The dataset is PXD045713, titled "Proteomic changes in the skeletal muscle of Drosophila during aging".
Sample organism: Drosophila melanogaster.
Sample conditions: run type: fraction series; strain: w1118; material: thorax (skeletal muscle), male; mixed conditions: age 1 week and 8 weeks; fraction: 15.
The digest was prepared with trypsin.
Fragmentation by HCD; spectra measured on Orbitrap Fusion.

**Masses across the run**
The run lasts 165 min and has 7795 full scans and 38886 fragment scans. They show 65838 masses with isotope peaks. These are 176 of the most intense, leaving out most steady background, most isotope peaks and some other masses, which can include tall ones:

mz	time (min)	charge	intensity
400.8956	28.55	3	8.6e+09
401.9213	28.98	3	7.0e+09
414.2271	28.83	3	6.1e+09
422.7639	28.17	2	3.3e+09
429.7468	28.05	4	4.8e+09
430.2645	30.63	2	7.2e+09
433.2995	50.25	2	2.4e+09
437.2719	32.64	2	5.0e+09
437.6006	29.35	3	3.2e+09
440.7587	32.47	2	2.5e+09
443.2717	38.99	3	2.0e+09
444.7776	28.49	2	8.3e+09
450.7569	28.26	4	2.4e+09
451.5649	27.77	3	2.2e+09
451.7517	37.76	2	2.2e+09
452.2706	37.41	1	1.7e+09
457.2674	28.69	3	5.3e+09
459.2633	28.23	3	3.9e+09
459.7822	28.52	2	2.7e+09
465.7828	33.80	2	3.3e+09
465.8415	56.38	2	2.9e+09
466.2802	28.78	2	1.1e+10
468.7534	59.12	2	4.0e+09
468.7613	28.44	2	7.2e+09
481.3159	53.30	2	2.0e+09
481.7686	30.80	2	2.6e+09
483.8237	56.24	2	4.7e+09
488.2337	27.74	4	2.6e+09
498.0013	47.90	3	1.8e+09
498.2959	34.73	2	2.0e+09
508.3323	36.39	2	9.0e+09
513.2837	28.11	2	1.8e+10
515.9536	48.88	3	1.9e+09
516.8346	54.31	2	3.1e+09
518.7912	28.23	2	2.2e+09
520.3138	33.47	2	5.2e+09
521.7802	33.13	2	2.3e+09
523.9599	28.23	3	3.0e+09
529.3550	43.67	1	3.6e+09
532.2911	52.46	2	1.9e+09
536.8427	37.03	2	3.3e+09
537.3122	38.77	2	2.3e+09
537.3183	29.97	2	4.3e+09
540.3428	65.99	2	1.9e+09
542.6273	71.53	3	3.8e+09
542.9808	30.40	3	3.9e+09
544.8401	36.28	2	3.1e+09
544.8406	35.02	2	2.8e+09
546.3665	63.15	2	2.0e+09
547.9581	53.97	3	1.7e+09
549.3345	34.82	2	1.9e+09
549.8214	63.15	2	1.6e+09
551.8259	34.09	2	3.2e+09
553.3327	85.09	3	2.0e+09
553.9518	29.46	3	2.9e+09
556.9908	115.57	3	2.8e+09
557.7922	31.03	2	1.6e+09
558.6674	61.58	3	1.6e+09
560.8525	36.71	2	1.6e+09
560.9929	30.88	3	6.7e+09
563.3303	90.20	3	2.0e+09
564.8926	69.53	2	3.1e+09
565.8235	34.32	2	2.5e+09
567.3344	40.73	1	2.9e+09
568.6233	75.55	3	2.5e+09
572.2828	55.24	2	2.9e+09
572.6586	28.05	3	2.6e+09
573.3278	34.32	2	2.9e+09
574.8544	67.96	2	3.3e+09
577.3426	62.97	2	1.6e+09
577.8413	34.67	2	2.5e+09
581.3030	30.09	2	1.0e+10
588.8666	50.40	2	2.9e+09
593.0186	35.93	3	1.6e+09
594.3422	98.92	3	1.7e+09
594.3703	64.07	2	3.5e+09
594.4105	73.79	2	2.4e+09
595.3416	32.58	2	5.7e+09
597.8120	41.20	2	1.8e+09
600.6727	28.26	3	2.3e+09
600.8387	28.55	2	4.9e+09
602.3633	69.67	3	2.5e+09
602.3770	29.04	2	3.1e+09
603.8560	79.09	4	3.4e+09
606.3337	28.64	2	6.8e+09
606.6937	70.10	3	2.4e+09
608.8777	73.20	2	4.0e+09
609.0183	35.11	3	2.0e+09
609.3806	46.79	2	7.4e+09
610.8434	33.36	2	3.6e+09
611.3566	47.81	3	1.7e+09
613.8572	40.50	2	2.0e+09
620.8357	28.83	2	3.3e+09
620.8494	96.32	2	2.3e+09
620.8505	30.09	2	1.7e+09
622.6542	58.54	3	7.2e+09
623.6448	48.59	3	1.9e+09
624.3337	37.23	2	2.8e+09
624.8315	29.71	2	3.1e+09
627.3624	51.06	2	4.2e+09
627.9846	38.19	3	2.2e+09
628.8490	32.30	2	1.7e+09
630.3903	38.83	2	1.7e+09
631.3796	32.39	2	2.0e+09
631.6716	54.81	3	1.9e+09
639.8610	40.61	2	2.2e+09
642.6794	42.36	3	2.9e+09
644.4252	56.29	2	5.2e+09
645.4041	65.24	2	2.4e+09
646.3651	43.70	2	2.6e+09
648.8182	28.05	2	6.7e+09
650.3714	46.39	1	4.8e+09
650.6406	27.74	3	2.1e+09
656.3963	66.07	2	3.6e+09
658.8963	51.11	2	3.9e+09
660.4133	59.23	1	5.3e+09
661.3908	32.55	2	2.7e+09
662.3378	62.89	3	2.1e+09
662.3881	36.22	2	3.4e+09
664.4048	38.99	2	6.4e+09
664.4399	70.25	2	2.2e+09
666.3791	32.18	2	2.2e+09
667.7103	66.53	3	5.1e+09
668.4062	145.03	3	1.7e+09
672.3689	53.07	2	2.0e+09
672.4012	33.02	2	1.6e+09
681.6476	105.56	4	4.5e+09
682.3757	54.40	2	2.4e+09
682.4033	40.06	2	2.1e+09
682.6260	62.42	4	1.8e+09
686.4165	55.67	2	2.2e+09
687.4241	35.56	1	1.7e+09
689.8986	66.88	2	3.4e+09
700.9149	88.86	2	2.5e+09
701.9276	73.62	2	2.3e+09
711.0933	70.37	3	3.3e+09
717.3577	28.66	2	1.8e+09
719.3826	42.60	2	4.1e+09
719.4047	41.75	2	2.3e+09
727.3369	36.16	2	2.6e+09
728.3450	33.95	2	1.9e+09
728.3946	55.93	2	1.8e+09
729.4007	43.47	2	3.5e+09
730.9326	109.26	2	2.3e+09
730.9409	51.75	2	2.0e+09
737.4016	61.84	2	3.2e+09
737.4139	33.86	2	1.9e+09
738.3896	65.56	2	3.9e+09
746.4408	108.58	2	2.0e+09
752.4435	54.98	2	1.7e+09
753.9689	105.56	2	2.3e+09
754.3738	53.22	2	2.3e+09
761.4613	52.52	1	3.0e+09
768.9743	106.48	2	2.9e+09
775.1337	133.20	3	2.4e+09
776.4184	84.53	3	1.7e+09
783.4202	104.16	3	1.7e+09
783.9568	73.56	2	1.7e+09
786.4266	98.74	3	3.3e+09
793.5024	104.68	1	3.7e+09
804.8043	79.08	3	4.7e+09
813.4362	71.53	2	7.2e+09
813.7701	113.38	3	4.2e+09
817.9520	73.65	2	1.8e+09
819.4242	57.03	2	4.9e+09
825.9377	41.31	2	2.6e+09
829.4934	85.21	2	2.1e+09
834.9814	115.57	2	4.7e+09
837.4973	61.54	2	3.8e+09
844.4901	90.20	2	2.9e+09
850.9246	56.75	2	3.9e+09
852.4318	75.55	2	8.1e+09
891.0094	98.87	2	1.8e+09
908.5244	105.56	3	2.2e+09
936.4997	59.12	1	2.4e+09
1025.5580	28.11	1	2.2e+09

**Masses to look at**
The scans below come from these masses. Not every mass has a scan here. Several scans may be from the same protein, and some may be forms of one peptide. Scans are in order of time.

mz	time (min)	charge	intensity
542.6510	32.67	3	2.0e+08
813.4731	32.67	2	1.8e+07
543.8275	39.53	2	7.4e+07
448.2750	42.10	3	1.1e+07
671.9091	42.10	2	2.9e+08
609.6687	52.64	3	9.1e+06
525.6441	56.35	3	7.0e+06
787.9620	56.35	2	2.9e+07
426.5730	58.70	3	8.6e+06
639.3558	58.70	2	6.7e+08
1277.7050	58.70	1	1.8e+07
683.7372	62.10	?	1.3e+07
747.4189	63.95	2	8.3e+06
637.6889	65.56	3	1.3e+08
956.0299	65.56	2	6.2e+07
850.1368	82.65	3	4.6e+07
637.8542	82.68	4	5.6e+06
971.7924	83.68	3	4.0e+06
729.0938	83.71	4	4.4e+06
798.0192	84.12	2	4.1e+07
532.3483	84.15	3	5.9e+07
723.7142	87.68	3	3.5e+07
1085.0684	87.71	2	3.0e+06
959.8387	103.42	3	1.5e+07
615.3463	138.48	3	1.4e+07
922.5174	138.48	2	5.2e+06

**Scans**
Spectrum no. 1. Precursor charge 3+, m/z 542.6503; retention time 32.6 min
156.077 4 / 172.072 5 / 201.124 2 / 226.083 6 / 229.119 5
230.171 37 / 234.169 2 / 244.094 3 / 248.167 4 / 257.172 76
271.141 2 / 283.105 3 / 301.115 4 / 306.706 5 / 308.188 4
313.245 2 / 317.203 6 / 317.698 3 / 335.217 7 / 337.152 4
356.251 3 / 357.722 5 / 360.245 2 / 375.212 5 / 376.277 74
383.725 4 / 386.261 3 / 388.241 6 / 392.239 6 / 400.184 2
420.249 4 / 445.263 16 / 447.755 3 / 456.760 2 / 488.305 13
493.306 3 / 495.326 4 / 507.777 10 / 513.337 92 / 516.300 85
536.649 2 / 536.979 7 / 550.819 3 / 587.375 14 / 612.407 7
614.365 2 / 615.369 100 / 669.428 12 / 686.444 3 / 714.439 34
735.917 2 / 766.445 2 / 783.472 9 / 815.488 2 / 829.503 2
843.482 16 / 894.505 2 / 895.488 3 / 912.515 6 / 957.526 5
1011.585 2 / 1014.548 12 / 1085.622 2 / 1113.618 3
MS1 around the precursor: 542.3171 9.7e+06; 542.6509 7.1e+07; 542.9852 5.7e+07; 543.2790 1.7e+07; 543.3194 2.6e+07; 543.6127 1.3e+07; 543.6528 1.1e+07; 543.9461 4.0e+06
Peptide call: [TMT6plex]-SAGAVVENGVHK[TMT6plex] [99%]
Assigned peaks:
mz,ion
172.072,internal NG
201.124,internal VE-CO
226.083,internal EN-H2O
229.119,internal VE
230.171,cleaved tag
244.094,internal EN
257.172,y2(2+)
271.141,internal NGV
283.105,internal ENG-H2O
301.115,internal ENG
306.706,y3(2+)
317.203,b1
335.217,y4(2+)
360.245,a2
376.277,y1
383.725,y5-NH3(2+)
388.241,b2
392.239,y5(2+)
400.184,internal VENG
445.263,b3
447.755,y6-H2O(2+)
456.760,y6(2+)
488.305,a4
495.326,y2-H2O
513.337,y2
516.300,b4
536.649,p-H2O(3+)
536.979,p-NH3(3+)
587.375,a5
612.407,y3
615.369,b5
669.428,y4
686.444,a6
714.439,b6
766.445,y5-NH3
783.472,y5
815.488,a7
843.482,b7
894.505,y6-H2O
895.488,y6-NH3
912.515,y6
957.526,b8
1011.585,y7
1014.548,b9
1085.622,a10
1113.618,b10

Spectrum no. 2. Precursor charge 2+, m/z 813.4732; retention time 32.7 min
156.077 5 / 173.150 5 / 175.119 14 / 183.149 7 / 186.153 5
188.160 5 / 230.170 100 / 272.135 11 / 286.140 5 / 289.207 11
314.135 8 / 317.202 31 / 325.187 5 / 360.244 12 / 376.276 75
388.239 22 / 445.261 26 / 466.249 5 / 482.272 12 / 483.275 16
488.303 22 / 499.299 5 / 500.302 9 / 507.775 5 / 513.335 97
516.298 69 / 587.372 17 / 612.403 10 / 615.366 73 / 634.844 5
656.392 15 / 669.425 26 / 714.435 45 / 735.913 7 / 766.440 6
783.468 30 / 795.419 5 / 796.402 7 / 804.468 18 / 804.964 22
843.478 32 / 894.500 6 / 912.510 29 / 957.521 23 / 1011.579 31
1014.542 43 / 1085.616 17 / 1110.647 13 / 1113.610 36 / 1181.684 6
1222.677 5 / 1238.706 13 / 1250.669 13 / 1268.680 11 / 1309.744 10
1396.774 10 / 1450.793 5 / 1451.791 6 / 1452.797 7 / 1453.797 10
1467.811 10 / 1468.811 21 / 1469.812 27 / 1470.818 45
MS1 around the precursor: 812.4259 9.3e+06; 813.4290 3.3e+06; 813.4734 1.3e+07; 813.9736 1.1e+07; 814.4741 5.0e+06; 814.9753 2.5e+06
Same neutral mass as scan 1, at another charge and at about the same time. Recurring here: that scan's b10, y1, y2, y3, y4, y5, y6 and y7.
Peptide call: [TMT6plex]-SAGAVVENGVHK[TMT6plex] [99%]
Assigned peaks:
mz,ion
230.170,cleaved tag
289.207,a1
317.202,b1
360.244,a2
376.276,y1
388.239,b2
445.261,b3
488.303,a4
513.335,y2
516.298,b4
587.372,a5
612.403,y3
615.366,b5
669.425,y4
714.435,b6
766.440,y5-NH3
783.468,y5
804.468,p-H2O(2+)
804.964,p-NH3(2+)
843.478,b7
894.500,y6-H2O
912.510,y6
957.521,b8
1011.579,y7
1014.542,b9
1085.616,a10
1110.647,y8
1113.610,b10
1181.684,y9
1222.677,a11
1238.706,y10
1250.669,b11
1309.744,y11

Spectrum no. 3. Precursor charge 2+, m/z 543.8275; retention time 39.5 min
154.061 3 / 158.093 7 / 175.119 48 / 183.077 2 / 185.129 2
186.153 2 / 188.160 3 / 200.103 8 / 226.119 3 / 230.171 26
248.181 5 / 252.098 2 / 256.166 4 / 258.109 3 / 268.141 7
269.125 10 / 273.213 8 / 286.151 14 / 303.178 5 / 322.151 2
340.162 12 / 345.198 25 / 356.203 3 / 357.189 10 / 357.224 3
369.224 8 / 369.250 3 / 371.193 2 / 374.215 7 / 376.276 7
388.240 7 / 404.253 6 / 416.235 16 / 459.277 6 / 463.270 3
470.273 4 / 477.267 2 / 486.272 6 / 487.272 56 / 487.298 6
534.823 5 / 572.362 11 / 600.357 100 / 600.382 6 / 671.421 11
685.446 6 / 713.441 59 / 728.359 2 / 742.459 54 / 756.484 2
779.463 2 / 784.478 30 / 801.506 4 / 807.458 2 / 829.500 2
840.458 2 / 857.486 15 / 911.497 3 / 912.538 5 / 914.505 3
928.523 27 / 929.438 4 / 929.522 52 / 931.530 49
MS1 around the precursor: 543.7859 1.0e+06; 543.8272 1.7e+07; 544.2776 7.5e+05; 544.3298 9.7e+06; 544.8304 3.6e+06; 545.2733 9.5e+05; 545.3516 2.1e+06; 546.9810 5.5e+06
Peptide call: [TMT6plex]-DAALLAQR [99%]
Assigned peaks:
mz,ion
158.093,y1-NH3
175.119,y1
185.129,internal AL
200.103,internal AQ
230.171,cleaved tag
256.166,internal AAL
286.151,y2-NH3
303.178,y2
345.198,b1
356.203,y3-H2O
357.189,y3-NH3
369.250,internal AALL
374.215,y3
388.240,a2
416.235,b2
459.277,a3
470.273,y4-NH3
487.272,b3
487.298,y4
534.823,p-H2O(2+)
572.362,a4
600.357,b4
600.382,y5
671.421,y6
685.446,a5
713.441,b5
742.459,y7
756.484,a6
784.478,b6
912.538,b7

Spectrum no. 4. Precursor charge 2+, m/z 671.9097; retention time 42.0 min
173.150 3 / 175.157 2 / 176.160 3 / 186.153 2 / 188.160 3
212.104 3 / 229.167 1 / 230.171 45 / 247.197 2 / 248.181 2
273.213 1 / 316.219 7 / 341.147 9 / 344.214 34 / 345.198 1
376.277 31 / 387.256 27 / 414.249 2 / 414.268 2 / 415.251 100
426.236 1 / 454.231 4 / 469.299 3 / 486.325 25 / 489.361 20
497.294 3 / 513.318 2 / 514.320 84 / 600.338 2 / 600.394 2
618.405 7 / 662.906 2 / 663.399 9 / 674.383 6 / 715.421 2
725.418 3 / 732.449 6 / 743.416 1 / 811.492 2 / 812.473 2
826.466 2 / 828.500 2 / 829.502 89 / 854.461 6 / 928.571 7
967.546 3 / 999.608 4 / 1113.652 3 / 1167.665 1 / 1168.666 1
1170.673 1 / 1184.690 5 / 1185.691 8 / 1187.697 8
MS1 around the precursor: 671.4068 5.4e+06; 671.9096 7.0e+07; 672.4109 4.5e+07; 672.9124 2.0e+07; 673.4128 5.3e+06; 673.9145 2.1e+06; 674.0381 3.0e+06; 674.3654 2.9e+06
Peptide call: [TMT6plex]-NAVPNELK[TMT6plex] [99%]
Assigned peaks:
mz,ion
212.104,internal PN
230.171,cleaved tag
316.219,a1
341.147,internal PNE
344.214,b1
376.277,y1
387.256,a2
415.251,b2
454.231,internal PNEL
486.325,a3
489.361,y2
497.294,b3-NH3
514.320,b3
600.394,y3-H2O
618.405,y3
662.906,p-H2O(2+)
663.399,p-NH3(2+)
715.421,y4-NH3
725.418,b5
732.449,y4
811.492,y5-H2O
812.473,y5-NH3
826.466,a6
829.502,y5
854.461,b6
928.571,y6
967.546,b7
999.608,y7

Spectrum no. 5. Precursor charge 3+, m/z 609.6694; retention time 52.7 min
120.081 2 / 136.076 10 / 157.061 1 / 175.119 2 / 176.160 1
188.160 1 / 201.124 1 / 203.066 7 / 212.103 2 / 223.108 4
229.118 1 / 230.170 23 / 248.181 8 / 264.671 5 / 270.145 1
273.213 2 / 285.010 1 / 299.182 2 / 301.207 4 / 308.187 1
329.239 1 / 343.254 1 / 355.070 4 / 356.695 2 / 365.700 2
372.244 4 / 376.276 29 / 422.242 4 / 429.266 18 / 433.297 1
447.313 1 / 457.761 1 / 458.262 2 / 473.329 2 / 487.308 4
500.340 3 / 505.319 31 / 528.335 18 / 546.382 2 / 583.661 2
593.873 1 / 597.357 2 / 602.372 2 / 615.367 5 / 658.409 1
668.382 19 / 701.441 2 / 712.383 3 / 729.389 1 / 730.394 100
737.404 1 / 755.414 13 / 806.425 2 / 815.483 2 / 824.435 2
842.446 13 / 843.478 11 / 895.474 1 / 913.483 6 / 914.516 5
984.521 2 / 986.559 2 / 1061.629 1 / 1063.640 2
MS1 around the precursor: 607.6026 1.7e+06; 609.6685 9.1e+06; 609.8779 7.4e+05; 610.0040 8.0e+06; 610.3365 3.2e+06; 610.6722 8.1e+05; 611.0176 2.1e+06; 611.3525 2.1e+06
Peptide call: unknown

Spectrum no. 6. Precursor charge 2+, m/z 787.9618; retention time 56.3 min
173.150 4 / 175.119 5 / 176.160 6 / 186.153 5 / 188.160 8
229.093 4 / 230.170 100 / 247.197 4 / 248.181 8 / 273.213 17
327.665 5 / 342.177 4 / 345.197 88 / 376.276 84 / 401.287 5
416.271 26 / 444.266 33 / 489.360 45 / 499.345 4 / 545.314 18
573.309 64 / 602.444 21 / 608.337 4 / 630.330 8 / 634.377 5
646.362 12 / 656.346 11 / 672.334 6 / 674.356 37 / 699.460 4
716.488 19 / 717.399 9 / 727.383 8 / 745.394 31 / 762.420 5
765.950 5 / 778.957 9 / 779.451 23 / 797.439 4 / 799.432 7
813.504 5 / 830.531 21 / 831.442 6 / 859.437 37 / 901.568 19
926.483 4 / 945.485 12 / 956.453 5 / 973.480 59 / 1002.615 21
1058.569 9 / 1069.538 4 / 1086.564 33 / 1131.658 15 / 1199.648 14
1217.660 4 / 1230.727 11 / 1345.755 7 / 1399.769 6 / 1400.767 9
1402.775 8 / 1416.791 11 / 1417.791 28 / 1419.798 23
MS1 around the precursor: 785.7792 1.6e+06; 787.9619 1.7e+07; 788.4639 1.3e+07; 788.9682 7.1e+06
Peptide call: [TMT6plex]-DVETANNLLK[TMT6plex] [99%]
Assigned peaks:
mz,ion
229.093,internal NN
230.170,cleaved tag
342.177,internal NNL
345.197,b1
376.276,y1
416.271,a2
444.266,b2
489.360,y2
545.314,a3
573.309,b3
602.444,y3
646.362,a4
656.346,b4-H2O
674.356,b4
699.460,y4-NH3
716.488,y4
717.399,a5
727.383,b5-H2O
745.394,b5
778.957,p-H2O(2+)
779.451,p-NH3(2+)
813.504,y5-NH3
830.531,y5
831.442,a6
859.437,b6
901.568,y6
945.485,a7
956.453,b7-NH3
973.480,b7
1002.615,y7
1058.569,a8
1069.538,b8-NH3
1086.564,b8
1131.658,y8
1199.648,b9
1230.727,y9

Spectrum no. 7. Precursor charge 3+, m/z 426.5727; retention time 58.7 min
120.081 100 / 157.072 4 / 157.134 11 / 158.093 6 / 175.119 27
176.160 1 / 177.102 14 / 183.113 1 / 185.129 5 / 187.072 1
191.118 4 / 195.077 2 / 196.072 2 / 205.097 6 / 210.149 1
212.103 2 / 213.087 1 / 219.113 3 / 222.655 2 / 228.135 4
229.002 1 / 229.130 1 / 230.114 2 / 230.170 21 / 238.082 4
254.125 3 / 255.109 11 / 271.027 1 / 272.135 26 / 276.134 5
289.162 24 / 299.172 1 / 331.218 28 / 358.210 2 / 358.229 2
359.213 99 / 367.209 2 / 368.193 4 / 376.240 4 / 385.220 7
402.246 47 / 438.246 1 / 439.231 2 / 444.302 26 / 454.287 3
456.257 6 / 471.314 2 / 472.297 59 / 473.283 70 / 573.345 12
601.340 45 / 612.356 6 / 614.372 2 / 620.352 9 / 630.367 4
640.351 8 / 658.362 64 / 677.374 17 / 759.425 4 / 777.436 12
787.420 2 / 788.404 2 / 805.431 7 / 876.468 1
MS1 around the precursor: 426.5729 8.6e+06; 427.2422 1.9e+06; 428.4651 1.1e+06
Peptide call: [TMT6plex]-EIEGFALNR [99%]
Assigned peaks:
mz,ion
120.081,imm. F
157.134,internal AL-CO
158.093,y1-NH3
175.119,y1
177.102,internal GF-CO
185.129,internal AL
187.072,internal EG
191.118,internal FA-CO
205.097,internal GF
219.113,internal FA
228.135,internal LN
230.170,cleaved tag
272.135,y2-NH3
276.134,internal GFA
289.162,y2
299.172,internal ALN
331.218,a1
359.213,b1
385.220,y3-NH3
402.246,y3
444.302,a2
454.287,b2-H2O
456.257,y4-NH3
472.297,b2
473.283,y4
573.345,a3
601.340,b3
620.352,y5
630.367,a4
640.351,b4-H2O
658.362,b4
677.374,y6
777.436,a5
787.420,b5-H2O
788.404,y7-H2O
805.431,b5
876.468,b6

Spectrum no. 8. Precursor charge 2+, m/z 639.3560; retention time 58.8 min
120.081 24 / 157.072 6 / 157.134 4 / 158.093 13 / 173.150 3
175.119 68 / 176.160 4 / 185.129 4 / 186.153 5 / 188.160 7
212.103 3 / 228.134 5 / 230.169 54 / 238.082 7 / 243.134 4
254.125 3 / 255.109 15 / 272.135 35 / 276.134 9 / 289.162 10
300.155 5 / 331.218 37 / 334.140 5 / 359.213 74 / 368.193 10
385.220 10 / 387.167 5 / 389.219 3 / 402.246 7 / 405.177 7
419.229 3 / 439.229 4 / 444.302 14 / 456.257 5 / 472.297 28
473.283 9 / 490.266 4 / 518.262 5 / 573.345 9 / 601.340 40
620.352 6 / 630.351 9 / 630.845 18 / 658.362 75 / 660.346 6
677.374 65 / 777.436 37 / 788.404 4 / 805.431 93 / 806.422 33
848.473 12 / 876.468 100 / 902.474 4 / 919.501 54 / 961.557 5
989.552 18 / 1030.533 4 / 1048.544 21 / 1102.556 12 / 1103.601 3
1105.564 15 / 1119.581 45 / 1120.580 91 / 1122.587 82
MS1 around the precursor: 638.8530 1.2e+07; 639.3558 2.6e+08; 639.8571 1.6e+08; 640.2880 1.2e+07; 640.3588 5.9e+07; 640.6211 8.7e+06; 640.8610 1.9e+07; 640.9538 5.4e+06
The same neutral mass as scan 7, in a different charge state and at about the same time. Recurring here: scan 7's b5, b6, y1, y2, y3, y4, y5 and y6.
Peptide call: [TMT6plex]-EIEGFALNR [99%]
Assigned peaks:
mz,ion
120.081,imm. F
157.134,internal AL-CO
158.093,y1-NH3
175.119,y1
185.129,internal AL
228.134,internal LN
230.169,cleaved tag
243.134,internal IE
272.135,y2-NH3
276.134,internal GFA
289.162,y2
300.155,internal IEG
331.218,a1
334.140,internal EGF
359.213,b1
385.220,y3-NH3
389.219,internal GFAL
402.246,y3
405.177,internal EGFA
444.302,a2
456.257,y4-NH3
472.297,b2
473.283,y4
573.345,a3
601.340,b3
620.352,y5
630.351,p-H2O(2+)
630.845,p-NH3(2+)
658.362,b4
660.346,y6-NH3
677.374,y6
777.436,a5
788.404,y7-H2O
805.431,b5
806.422,y7
848.473,a6
876.468,b6
902.474,y8-NH3
919.501,y8
961.557,a7
989.552,b7
1103.601,b8

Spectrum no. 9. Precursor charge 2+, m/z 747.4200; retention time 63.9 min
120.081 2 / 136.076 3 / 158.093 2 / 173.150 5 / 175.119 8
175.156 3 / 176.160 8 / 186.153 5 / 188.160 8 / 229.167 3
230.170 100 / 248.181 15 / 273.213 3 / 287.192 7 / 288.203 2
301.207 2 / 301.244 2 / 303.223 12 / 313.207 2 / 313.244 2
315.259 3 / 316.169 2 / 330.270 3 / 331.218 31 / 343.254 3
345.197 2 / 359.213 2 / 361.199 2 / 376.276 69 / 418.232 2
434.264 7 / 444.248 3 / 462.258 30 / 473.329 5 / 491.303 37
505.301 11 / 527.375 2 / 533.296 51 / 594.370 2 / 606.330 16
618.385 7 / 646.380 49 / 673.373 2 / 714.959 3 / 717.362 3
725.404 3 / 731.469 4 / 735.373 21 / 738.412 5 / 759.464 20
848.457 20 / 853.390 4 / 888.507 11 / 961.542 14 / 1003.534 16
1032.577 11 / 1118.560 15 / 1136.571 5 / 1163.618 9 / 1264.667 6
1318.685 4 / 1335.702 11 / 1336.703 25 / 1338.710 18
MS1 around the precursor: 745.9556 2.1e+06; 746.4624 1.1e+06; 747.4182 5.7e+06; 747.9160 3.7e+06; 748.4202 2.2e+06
Peptide call: [TMT6plex]-TMALIEDDK[TMT6plex] [99%]
Assigned peaks:
mz,ion
230.170,cleaved tag
303.223,a1
316.169,internal MAL
331.218,b1
376.276,y1
434.264,a2
444.248,b2-H2O
462.258,b2
491.303,y2
505.301,a3
533.296,b3
606.330,y3
618.385,a4
646.380,b4
717.362,y4-H2O
731.469,a5
735.373,y4
738.412,p-H2O(2+)
759.464,b5
848.457,y5
888.507,b6
961.542,y6
1003.534,b7
1032.577,y7
1118.560,b8
1163.618,y8

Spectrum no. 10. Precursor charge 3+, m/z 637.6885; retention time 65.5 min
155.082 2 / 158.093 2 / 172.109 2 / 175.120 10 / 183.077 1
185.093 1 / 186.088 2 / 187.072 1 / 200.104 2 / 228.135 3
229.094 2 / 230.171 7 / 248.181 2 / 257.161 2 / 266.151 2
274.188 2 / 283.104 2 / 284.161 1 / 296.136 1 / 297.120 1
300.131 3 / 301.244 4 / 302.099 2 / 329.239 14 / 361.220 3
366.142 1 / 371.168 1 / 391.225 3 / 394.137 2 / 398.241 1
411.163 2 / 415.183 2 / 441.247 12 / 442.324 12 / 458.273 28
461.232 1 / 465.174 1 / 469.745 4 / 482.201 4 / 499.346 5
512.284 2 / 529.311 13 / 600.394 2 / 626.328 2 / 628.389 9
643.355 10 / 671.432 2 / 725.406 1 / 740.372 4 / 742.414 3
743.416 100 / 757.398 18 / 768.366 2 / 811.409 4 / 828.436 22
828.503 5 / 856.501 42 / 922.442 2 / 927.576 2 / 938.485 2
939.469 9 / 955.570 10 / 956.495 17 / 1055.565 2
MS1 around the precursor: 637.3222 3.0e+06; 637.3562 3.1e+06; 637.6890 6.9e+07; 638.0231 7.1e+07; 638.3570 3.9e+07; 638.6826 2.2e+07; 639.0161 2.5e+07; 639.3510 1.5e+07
Peptide call: [TMT6plex]-VIGEDLVQANNAPSVR [99%]
Assigned peaks:
mz,ion
158.093,y1-NH3
172.109,y3-H2O(2+)
175.120,y1
185.093,internal PS
186.088,internal AN
187.072,internal GE
200.104,internal QA
228.135,internal VQ
229.094,internal NN
230.171,cleaved tag
257.161,y2-NH3
266.151,internal PSV-H2O
274.188,y2
284.161,internal PSV
300.131,internal ANN
301.244,a1
302.099,internal GED
329.239,b1
361.220,y3
371.168,internal ANNA
415.183,internal IGED
441.247,y4-NH3
442.324,b2
458.273,y4
469.745,y9-H2O(2+)
499.346,b3
512.284,y5-NH3
529.311,y5
600.394,a4
626.328,y6-NH3
628.389,b4
643.355,y6
725.406,b5-H2O
740.372,y7-NH3
743.416,b5
757.398,y7
811.409,y8-NH3
828.436,y8
828.503,a6
856.501,b6
927.576,a7
938.485,y9-H2O
939.469,y9-NH3
955.570,b7
956.495,y9
1055.565,y10

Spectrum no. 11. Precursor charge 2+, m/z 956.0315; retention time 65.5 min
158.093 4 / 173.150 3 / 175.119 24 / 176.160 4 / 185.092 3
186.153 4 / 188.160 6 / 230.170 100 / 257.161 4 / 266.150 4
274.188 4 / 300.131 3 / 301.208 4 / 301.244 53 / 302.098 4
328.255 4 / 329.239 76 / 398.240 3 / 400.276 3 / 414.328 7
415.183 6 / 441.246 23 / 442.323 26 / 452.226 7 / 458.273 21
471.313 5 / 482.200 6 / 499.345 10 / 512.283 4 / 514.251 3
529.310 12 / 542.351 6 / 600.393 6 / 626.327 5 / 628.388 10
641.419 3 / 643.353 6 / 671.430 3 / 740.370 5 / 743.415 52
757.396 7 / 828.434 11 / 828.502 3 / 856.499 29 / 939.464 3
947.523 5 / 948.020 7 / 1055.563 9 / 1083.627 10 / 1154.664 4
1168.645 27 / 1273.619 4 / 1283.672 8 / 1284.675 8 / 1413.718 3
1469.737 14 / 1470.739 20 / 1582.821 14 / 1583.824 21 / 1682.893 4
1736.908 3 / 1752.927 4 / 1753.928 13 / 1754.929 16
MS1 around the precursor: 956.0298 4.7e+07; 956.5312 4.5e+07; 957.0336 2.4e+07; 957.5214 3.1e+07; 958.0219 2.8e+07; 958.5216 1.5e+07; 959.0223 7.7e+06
The same neutral mass as scan 10, at another charge and at about the same time. Recurring here: that scan's y1, y2, y4, y5, y6, y7, y8 and y10.
Peptide call: [TMT6plex]-VIGEDLVQANNAPSVR [99%]
Assigned peaks:
mz,ion
158.093,y1-NH3
175.119,y1
185.092,internal PS
230.170,cleaved tag
257.161,y2-NH3
274.188,y2
300.131,internal ANN
301.244,a1
302.098,internal GED
329.239,b1
414.328,a2
415.183,internal IGED
441.246,y4-NH3
442.323,b2
458.273,y4
499.345,b3
512.283,y5-NH3
529.310,y5
600.393,a4
626.327,y6-NH3
628.388,b4
643.353,y6
740.370,y7-NH3
743.415,b5
757.396,y7
828.434,y8
828.502,a6
856.499,b6
939.464,y9-NH3
947.523,p-NH3(2+)
948.020,p-NH3(2+) isotope
1055.563,y10
1083.627,b8
1154.664,b9
1168.645,y11
1283.672,y12
1284.675,y12 isotope
1469.737,y14
1470.739,y14 isotope
1582.821,y15
1583.824,y15 isotope

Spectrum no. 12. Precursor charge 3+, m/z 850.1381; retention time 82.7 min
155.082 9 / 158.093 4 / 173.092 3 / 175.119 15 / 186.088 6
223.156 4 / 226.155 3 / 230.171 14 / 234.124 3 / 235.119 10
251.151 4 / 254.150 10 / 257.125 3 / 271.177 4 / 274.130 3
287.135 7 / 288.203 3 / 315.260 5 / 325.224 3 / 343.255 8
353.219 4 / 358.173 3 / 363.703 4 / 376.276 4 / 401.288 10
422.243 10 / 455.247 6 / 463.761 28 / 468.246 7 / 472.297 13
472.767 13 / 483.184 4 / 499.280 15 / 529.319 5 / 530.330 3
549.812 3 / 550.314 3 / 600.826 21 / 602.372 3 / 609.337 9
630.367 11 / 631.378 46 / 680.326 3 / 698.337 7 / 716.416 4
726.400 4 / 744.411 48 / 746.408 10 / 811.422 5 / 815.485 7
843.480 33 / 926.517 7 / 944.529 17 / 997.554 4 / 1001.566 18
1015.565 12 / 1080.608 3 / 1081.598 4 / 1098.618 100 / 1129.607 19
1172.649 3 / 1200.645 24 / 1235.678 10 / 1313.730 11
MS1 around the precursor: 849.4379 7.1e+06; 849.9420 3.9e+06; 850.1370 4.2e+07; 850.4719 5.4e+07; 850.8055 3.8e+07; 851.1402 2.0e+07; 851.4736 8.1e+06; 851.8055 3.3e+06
Peptide call: [TMT6plex]-LEGTNVTANALHPGVVDTEIIR [95%]
Assigned peaks:
mz,ion
155.082,internal PG
158.093,y1-NH3
173.092,internal TA
175.119,y1
186.088,internal AN
223.156,internal LH-CO
230.171,cleaved tag
235.119,internal HP
251.151,internal LH
254.150,internal PGV
257.125,internal ANA
271.177,y2-NH3
287.135,internal TAN
288.203,y2
315.260,a1
343.255,b1
353.219,internal PGVV
358.173,internal TANA
401.288,y3
468.246,internal PGVVD
472.297,b2
529.319,b3
530.330,y4
549.812,y10(2+)
550.314,y10(2+) isotope
602.372,a4
609.337,y11-H2O(2+)
630.367,b4
631.378,y5
716.416,a5
726.400,b5-H2O
744.411,b5
746.408,y6
815.485,a6
843.480,b6
926.517,b7-H2O
944.529,b7
997.554,b8-H2O
1001.566,y9
1015.565,b8
1080.608,y10-H2O
1081.598,y10-NH3
1098.618,y10
1129.607,b9
1172.649,a10
1200.645,b10
1235.678,y11
1313.730,b11

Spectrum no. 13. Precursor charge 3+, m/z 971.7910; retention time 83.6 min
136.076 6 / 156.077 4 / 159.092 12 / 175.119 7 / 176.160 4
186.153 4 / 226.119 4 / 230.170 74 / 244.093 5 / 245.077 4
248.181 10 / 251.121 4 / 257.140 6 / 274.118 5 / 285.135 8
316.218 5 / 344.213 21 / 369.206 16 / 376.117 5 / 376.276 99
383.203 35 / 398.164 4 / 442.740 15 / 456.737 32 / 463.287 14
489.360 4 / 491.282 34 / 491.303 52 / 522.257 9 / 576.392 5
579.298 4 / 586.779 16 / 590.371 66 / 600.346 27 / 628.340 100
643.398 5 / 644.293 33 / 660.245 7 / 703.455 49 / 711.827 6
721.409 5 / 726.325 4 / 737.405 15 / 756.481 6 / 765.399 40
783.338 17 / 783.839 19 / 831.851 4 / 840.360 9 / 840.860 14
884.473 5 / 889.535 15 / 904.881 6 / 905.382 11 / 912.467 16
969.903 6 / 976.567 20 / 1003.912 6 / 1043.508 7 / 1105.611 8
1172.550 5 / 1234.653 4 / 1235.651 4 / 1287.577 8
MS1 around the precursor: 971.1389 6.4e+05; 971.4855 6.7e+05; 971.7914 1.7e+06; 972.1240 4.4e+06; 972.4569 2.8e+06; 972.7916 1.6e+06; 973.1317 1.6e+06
Peptide call: [TMT6plex]-NFHHFMEDYDNEESWLVDK[TMT6plex] [99%]
Assigned peaks:
mz,ion
136.076,imm. Y
159.092,imm. W
230.170,cleaved tag
244.093,internal NE
245.077,internal ED
257.140,internal FH-CO
274.118,internal SW
285.135,internal FH
316.218,a1
344.213,b1
376.117,internal MED
376.276,y1
383.203,b4(2+)
456.737,b5(2+)
463.287,a2
491.282,b2
491.303,y2
522.257,b6(2+)
586.779,b7(2+)
590.371,y3
600.346,a3
628.340,b3
644.293,b8(2+)
703.455,y4
737.405,a4
765.399,b4
783.338,b10(2+)
783.839,b10(2+) isotope
831.851,b11-NH3(2+)
840.360,b11(2+)
840.860,b11(2+) isotope
884.473,a5
889.535,y5
904.881,b12(2+)
905.382,b12(2+) isotope
912.467,b5
976.567,y6
1003.912,b14-H2O(2+)
1043.508,b6
1105.611,y7
1172.550,b7
1234.653,y8
1235.651,y8 isotope
1287.577,b8

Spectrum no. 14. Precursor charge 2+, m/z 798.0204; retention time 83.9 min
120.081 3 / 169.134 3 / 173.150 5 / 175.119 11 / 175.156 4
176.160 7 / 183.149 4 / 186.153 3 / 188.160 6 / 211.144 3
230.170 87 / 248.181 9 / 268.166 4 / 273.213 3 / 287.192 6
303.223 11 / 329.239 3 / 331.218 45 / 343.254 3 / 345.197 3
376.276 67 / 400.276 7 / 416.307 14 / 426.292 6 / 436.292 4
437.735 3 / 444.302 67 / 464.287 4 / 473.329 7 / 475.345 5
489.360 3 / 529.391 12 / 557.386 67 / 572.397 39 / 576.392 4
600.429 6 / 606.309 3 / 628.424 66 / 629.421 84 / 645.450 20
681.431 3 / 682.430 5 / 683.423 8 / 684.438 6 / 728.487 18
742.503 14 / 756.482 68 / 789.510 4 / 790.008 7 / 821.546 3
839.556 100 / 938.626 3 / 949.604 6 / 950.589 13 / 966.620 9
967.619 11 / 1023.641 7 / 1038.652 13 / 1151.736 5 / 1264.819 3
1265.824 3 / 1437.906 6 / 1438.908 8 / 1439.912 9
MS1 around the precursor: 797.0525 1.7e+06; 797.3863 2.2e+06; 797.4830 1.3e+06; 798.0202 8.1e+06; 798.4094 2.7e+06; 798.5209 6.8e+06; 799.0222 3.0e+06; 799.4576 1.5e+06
Peptide call: [TMT6plex]-TLLAQPLGPVK[TMT6plex] [99%]
Assigned peaks:
mz,ion
183.149,internal PL-CO
211.144,internal PL
230.170,cleaved tag
268.166,internal PLG
303.223,a1
331.218,b1
376.276,y1
416.307,a2
426.292,b2-H2O
444.302,b2
464.287,internal PLGPV
475.345,y2
529.391,a3
557.386,b3
572.397,y3
600.429,a4
628.424,b4
629.421,y4
728.487,a5
742.503,y5
756.482,b5
789.510,p-NH3(2+)
839.556,y6
938.626,a7
950.589,y7-NH3
966.620,b7
967.619,y7
1023.641,b8
1038.652,y8
1151.736,y9
1264.819,y10
1265.824,y10 isotope

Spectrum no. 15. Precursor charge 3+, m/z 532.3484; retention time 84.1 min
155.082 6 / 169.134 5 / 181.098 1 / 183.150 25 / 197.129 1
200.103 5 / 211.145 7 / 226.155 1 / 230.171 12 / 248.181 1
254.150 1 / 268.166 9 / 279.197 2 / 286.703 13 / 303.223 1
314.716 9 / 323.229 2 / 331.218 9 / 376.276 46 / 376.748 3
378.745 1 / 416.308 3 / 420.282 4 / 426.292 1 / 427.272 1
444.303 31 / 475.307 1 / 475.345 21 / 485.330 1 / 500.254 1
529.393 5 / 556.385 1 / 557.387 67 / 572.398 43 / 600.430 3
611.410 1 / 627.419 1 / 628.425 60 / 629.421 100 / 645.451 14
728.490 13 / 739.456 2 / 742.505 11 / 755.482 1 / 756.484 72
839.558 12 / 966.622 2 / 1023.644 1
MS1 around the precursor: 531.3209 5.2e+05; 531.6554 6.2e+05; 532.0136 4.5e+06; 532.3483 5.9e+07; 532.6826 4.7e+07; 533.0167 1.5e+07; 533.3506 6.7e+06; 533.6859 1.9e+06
Same neutral mass as scan 14, in a different charge state and at about the same time. Recurring here: that scan's b7, b8, y1, y2, y3, y4, y5 and y6.
Peptide call: [TMT6plex]-TLLAQPLGPVK[TMT6plex] [99%]
Assigned peaks:
mz,ion
155.082,internal GP
169.134,internal PV-CO
183.150,internal PL-CO
197.129,internal PV
200.103,internal AQ
211.145,internal PL
230.171,cleaved tag
254.150,internal GPV
268.166,internal PLG
286.703,y3(2+)
303.223,a1
331.218,b1
376.276,y1
416.308,a2
420.282,y6(2+)
426.292,b2-H2O
444.303,b2
475.345,y2
529.393,a3
557.387,b3
572.398,y3
600.430,a4
611.410,y4-H2O
628.425,b4
629.421,y4
728.490,a5
739.456,b5-NH3
742.505,y5
756.484,b5
839.558,y6
966.622,b7
1023.644,b8

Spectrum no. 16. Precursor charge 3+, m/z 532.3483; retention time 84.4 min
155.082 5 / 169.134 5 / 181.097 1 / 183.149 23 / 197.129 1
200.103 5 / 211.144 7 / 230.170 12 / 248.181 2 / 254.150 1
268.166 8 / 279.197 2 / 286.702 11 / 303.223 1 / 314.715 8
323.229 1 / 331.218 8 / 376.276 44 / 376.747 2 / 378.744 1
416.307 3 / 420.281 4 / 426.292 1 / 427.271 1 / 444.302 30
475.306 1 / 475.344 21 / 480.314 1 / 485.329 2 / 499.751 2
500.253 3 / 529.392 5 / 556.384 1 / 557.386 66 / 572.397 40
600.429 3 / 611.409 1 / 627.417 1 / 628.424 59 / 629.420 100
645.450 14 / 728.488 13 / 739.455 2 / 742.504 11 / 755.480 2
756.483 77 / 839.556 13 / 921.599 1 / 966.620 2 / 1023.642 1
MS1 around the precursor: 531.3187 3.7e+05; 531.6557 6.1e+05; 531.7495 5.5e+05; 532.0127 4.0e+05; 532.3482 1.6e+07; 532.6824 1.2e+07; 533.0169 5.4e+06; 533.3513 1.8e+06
Same precursor as scan 15 and at about the same time. Recurring here: scan 15's y1, y2, y3, y3(2+), y4, y5, y6 and y6(2+).
Peptide call: [TMT6plex]-TLLAQPLGPVK[TMT6plex] [99%]
Assigned peaks:
mz,ion
155.082,internal GP
169.134,internal PV-CO
183.149,internal PL-CO
197.129,internal PV
200.103,internal AQ
211.144,internal PL
230.170,cleaved tag
254.150,internal GPV
268.166,internal PLG
286.702,y3(2+)
303.223,a1
331.218,b1
376.276,y1
416.307,a2
420.281,y6(2+)
426.292,b2-H2O
444.302,b2
475.344,y2
529.392,a3
557.386,b3
572.397,y3
600.429,a4
611.409,y4-H2O
628.424,b4
629.420,y4
728.488,a5
739.455,b5-NH3
742.504,y5
756.483,b5
839.556,y6
966.620,b7
1023.642,b8

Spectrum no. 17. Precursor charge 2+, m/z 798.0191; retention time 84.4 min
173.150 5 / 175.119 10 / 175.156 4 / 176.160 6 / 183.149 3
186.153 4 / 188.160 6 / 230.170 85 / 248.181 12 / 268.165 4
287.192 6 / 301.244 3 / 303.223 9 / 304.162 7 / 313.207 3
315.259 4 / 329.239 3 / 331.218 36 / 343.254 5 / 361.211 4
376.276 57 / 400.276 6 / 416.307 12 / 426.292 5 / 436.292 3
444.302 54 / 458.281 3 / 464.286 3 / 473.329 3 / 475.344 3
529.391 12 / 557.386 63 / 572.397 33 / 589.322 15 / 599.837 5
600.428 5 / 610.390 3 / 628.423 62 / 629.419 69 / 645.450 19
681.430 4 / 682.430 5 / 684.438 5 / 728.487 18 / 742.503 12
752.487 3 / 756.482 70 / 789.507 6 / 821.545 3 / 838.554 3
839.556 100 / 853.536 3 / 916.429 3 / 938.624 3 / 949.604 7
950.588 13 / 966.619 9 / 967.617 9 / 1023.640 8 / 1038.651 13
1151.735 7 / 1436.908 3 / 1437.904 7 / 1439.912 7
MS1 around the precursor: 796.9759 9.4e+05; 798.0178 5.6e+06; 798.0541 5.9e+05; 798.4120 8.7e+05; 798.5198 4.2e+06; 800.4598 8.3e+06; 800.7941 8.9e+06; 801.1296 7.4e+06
The same neutral mass as scan 15, in a different charge state and at about the same time. Recurring here: scan 15's b7, b8, y1, y2, y3, y4, y5 and y6.
Peptide call: [TMT6plex]-TLLAQPLGPVK[TMT6plex] [99%]
Assigned peaks:
mz,ion
230.170,cleaved tag
268.165,internal PLG
303.223,a1
331.218,b1
376.276,y1
416.307,a2
426.292,b2-H2O
444.302,b2
464.286,internal PLGPV
475.344,y2
529.391,a3
557.386,b3
572.397,y3
600.428,a4
628.423,b4
629.419,y4
728.487,a5
742.503,y5
756.482,b5
789.507,p-NH3(2+)
839.556,y6
853.536,b6
938.624,a7
950.588,y7-NH3
966.619,b7
967.617,y7
1023.640,b8
1038.651,y8
1151.735,y9

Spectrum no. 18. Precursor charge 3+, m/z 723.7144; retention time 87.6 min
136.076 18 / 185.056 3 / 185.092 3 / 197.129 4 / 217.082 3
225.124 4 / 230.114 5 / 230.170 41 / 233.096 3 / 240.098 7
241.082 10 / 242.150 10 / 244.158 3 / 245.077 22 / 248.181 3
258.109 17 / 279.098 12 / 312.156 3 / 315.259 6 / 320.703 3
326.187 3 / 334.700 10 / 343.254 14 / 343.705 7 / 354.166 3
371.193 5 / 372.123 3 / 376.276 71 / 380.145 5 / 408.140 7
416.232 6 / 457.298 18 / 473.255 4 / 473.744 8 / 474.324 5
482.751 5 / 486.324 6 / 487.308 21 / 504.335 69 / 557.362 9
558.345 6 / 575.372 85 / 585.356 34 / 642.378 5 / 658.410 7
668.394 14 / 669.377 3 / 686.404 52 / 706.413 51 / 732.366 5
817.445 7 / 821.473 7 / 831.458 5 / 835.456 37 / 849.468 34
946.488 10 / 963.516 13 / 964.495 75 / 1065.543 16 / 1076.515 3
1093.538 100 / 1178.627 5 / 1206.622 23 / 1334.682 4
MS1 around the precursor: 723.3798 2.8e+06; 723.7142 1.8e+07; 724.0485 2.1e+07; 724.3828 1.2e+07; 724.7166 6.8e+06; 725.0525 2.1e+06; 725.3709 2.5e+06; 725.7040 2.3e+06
Peptide call: [TMT6plex]-INQTYDELQEMAQK[TMT6plex] [99%]
Assigned peaks:
mz,ion
136.076,imm. Y
217.082,internal DE-CO
230.114,internal QT
230.170,cleaved tag
240.098,internal QE-H2O
242.150,internal LQ
244.158,y2-NH3(2+)
245.077,internal DE
258.109,internal QE
279.098,internal YD
315.259,a1
343.254,b1
371.193,internal ELQ
376.276,y1
380.145,internal TYD
408.140,internal YDE
457.298,b2
473.255,y6-H2O(2+)
473.744,y6-NH3(2+)
486.324,y2-H2O
487.308,y2-NH3
504.335,y2
557.362,a3
558.345,y3-NH3
575.372,y3
585.356,b3
658.410,a4
668.394,b4-H2O
669.377,b4-NH3
686.404,b4
706.413,y4
817.445,y5-H2O
821.473,a5
831.458,b5-H2O
835.456,y5
849.468,b5
946.488,b6-H2O
963.516,y6
964.495,b6
1065.543,a7
1076.515,b7-NH3
1093.538,b7
1178.627,a8
1206.622,b8
1334.682,b9

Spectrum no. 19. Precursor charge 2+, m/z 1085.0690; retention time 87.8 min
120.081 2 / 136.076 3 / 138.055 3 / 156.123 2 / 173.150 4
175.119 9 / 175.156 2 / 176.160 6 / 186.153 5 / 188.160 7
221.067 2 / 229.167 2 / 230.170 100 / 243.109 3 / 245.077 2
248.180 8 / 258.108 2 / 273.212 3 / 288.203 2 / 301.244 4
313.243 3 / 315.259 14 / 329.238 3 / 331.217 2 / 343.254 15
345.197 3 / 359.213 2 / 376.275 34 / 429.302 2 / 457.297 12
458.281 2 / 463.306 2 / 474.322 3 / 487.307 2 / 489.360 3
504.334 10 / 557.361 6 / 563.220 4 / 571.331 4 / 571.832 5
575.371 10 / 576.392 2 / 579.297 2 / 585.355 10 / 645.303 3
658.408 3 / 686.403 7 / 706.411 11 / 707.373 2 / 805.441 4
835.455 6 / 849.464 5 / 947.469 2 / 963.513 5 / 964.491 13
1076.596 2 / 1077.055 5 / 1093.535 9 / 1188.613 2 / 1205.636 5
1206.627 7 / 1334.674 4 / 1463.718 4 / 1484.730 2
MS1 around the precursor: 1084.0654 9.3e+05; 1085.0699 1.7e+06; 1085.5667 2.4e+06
The same neutral mass as scan 18, in a different charge state and at about the same time. Shared peaks include scan 18's b8, b9, y1, y2, y3, y4, y5 and y6.
Peptide call: [TMT6plex]-INQTYDELQEMAQK[TMT6plex] [99%]
Assigned peaks:
mz,ion
136.076,imm. Y
230.170,cleaved tag
243.109,internal NQ
245.077,internal DE
258.108,internal QE
315.259,a1
343.254,b1
376.275,y1
429.302,a2
457.297,b2
487.307,y2-NH3
504.334,y2
557.361,a3
575.371,y3
585.355,b3
658.408,a4
686.403,b4
706.411,y4
835.455,y5
849.464,b5
947.469,b6-NH3
963.513,y6
964.491,b6
1076.596,y7
1093.535,b7
1188.613,b8-H2O
1205.636,y8
1206.627,b8
1334.674,b9
1463.718,b10

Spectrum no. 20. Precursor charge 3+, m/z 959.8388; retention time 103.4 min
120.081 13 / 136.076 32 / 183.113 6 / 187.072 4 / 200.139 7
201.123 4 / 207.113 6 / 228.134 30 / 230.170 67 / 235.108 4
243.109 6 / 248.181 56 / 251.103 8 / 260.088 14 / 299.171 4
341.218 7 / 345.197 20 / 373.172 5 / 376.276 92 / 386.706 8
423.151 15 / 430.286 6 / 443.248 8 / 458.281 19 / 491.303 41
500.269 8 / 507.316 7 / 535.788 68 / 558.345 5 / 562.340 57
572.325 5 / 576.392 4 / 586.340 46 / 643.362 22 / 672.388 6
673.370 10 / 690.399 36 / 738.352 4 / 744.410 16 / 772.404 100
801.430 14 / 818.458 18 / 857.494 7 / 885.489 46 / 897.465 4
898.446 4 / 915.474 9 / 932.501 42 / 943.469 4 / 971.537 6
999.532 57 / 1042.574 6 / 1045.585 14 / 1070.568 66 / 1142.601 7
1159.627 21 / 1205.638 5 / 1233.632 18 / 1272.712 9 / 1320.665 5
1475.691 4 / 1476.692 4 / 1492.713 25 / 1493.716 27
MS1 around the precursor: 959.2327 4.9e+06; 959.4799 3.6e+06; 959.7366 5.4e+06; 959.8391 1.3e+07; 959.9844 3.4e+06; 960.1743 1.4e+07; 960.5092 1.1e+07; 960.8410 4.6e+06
Peptide call: [TMT6plex]-DLQGELNAYSGDILNLNQQADK[TMT6plex] [99%]
Assigned peaks:
mz,ion
136.076,imm. Y
187.072,internal GE
200.139,internal LN-CO
207.113,internal AY-CO
228.134,internal LN
230.170,cleaved tag
235.108,internal AY
243.109,internal NQ
251.103,internal YS
260.088,internal SGD
299.171,internal LQG
341.218,internal ILN
345.197,b1
373.172,internal SGDI
376.276,y1
423.151,internal YSGD
430.286,a2
458.281,b2
491.303,y2
558.345,a3
562.340,y3
586.340,b3
643.362,b4
672.388,y4-H2O
673.370,y4-NH3
690.399,y4
744.410,a5
772.404,b5
801.430,y5-NH3
818.458,y5
857.494,a6
885.489,b6
915.474,y6-NH3
932.501,y6
971.537,a7
999.532,b7
1042.574,a8
1045.585,y7
1070.568,b8
1142.601,y8-NH3
1159.627,y8
1205.638,a9
1233.632,b9
1272.712,y9
1320.665,b10
1475.691,b12-NH3
1476.692,b12-NH3 isotope
1492.713,b12
1493.716,b12 isotope

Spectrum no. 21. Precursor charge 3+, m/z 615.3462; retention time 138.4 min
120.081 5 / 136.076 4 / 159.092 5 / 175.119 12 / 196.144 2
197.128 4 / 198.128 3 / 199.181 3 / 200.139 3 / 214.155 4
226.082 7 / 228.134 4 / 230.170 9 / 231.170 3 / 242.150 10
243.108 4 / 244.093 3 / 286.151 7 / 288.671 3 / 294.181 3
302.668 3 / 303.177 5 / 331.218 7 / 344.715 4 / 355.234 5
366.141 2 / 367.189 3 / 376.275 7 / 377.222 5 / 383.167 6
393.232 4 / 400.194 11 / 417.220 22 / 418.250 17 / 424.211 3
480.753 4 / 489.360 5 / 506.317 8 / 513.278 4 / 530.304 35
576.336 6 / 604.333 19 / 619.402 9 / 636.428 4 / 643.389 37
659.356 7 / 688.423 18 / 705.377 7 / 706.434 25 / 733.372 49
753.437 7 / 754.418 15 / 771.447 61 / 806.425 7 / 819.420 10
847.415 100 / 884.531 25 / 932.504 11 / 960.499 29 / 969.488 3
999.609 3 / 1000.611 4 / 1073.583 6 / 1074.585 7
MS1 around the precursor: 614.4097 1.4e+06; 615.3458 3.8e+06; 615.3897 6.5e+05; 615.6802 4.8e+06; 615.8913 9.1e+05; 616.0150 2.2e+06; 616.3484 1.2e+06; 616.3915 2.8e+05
Peptide call: [TMT6plex]-TSWENLLQLLNQR [99%]
Assigned peaks:
mz,ion
159.092,imm. W
175.119,y1
200.139,internal NL-CO
214.155,internal LQ-CO
226.082,internal EN-H2O
228.134,internal NL
230.170,cleaved tag
242.150,internal LQ
243.108,internal NQ
244.093,internal EN
286.151,y2-NH3
303.177,y2
331.218,b1
355.234,internal LLQ
400.194,y3-NH3
417.220,y3
418.250,b2
513.278,y4-NH3
530.304,y4
576.336,a3
604.333,b3
643.389,y5
705.377,y11-NH3(2+)
733.372,b4
754.418,y6-NH3
771.447,y6
819.420,a5
847.415,b5
884.531,y7
932.504,a6
960.499,b6
1073.583,b7
1074.585,b7 isotope

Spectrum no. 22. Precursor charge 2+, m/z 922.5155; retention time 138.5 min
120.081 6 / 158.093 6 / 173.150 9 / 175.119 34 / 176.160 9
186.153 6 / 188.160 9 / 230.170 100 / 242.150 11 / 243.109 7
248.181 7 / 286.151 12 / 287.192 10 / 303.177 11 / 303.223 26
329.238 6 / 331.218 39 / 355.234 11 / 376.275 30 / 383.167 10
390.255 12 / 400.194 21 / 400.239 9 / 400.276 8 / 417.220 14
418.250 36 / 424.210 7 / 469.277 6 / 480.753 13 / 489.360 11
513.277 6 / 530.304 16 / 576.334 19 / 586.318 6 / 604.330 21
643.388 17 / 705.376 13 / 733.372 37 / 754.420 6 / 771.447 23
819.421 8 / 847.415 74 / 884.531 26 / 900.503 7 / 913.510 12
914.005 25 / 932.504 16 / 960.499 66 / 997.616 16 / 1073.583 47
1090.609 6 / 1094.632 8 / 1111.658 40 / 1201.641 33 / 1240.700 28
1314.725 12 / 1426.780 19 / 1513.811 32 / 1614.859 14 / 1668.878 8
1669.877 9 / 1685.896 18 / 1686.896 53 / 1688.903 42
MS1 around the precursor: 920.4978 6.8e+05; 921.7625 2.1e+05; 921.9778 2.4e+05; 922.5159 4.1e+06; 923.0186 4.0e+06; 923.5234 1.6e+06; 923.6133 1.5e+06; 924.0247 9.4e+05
The same neutral mass as scan 21, in a different charge state and at about the same time. The peaks in common include scan 21's b7, y1, y2, y3, y4, y5, y6 and y7.
Peptide call: [TMT6plex]-TSWENLLQLLNQR [99%]
Assigned peaks:
mz,ion
158.093,y1-NH3
175.119,y1
230.170,cleaved tag
242.150,internal LQ
243.109,internal NQ
286.151,y2-NH3
303.177,y2
303.223,a1
331.218,b1
355.234,internal LLQ
390.255,a2
400.194,y3-NH3
400.239,b2-H2O
417.220,y3
418.250,b2
469.277,internal NLLQ
513.277,y4-NH3
530.304,y4
576.334,a3
586.318,b3-H2O
604.330,b3
643.388,y5
705.376,y11-NH3(2+)
733.372,b4
754.420,y6-NH3
771.447,y6
819.421,a5
847.415,b5
884.531,y7
913.510,p-H2O(2+)
914.005,p-NH3(2+)
932.504,a6
960.499,b6
997.616,y8
1073.583,b7
1094.632,y9-NH3
1111.658,y9
1201.641,b8
1240.700,y10
1314.725,b9
1426.780,y11
1513.811,y12

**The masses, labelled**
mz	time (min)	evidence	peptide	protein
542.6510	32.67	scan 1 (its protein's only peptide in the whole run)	[TMT6plex]-SAGAVVENGVHK[TMT6plex]	Jabba (rests on one peptide)
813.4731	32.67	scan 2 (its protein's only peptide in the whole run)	[TMT6plex]-SAGAVVENGVHK[TMT6plex]	Jabba (rests on one peptide)
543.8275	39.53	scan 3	[TMT6plex]-DAALLAQR	kst
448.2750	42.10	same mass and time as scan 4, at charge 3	[TMT6plex]-NAVPNELK[TMT6plex]	Dip-B
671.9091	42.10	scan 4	[TMT6plex]-NAVPNELK[TMT6plex]	Dip-B
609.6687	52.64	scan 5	not assigned	-
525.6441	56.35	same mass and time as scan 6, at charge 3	[TMT6plex]-DVETANNLLK[TMT6plex]	kst
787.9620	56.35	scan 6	[TMT6plex]-DVETANNLLK[TMT6plex]	kst
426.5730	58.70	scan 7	[TMT6plex]-EIEGFALNR	Had1
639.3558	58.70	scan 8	[TMT6plex]-EIEGFALNR	Had1
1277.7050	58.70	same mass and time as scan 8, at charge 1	[TMT6plex]-EIEGFALNR	Had1
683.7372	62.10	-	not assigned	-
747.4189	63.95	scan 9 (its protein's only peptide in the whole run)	[TMT6plex]-TMALIEDDK[TMT6plex]	Sec6 (rests on one peptide)
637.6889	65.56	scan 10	[TMT6plex]-VIGEDLVQANNAPSVR	Dip-B
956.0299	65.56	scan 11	[TMT6plex]-VIGEDLVQANNAPSVR	Dip-B
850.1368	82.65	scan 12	[TMT6plex]-LEGTNVTANALHPGVVDTEIIR	NADP-retinol dehydrogenase (Q7JUS1)
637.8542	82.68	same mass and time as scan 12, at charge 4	[TMT6plex]-LEGTNVTANALHPGVVDTEIIR	NADP-retinol dehydrogenase (Q7JUS1)
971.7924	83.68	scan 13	[TMT6plex]-NFHHFMEDYDNEESWLVDK[TMT6plex]	kst
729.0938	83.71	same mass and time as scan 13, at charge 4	[TMT6plex]-NFHHFMEDYDNEESWLVDK[TMT6plex]	kst
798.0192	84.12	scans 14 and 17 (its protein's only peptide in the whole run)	[TMT6plex]-TLLAQPLGPVK[TMT6plex]	LD30448p (Q5U0Z2) (rests on one peptide)
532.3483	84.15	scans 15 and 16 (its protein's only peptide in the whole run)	[TMT6plex]-TLLAQPLGPVK[TMT6plex]	LD30448p (Q5U0Z2) (rests on one peptide)
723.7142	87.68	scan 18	[TMT6plex]-INQTYDELQEMAQK[TMT6plex]	kst
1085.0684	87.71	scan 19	[TMT6plex]-INQTYDELQEMAQK[TMT6plex]	kst
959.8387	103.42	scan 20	[TMT6plex]-DLQGELNAYSGDILNLNQQADK[TMT6plex]	kst
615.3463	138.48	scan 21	[TMT6plex]-TSWENLLQLLNQR	kst
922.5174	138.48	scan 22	[TMT6plex]-TSWENLLQLLNQR	kst

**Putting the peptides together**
- Scans 3, 6, 13, 18, 19, 20, 21 and 22: 6 peptides of Karst, isoform E (kst, A8JNJ6). These scans cover residues 623-630, 657-675, 806-827, 1007-1020, 1268-1277 and 1956-1968 of its 4337 residues.
- Scans 4, 10 and 11: 2 peptides of Dipeptidase B, isoform A (Dip-B, Q9VFQ9). These scans cover residues 31-38 and 431-446 of its 508 residues.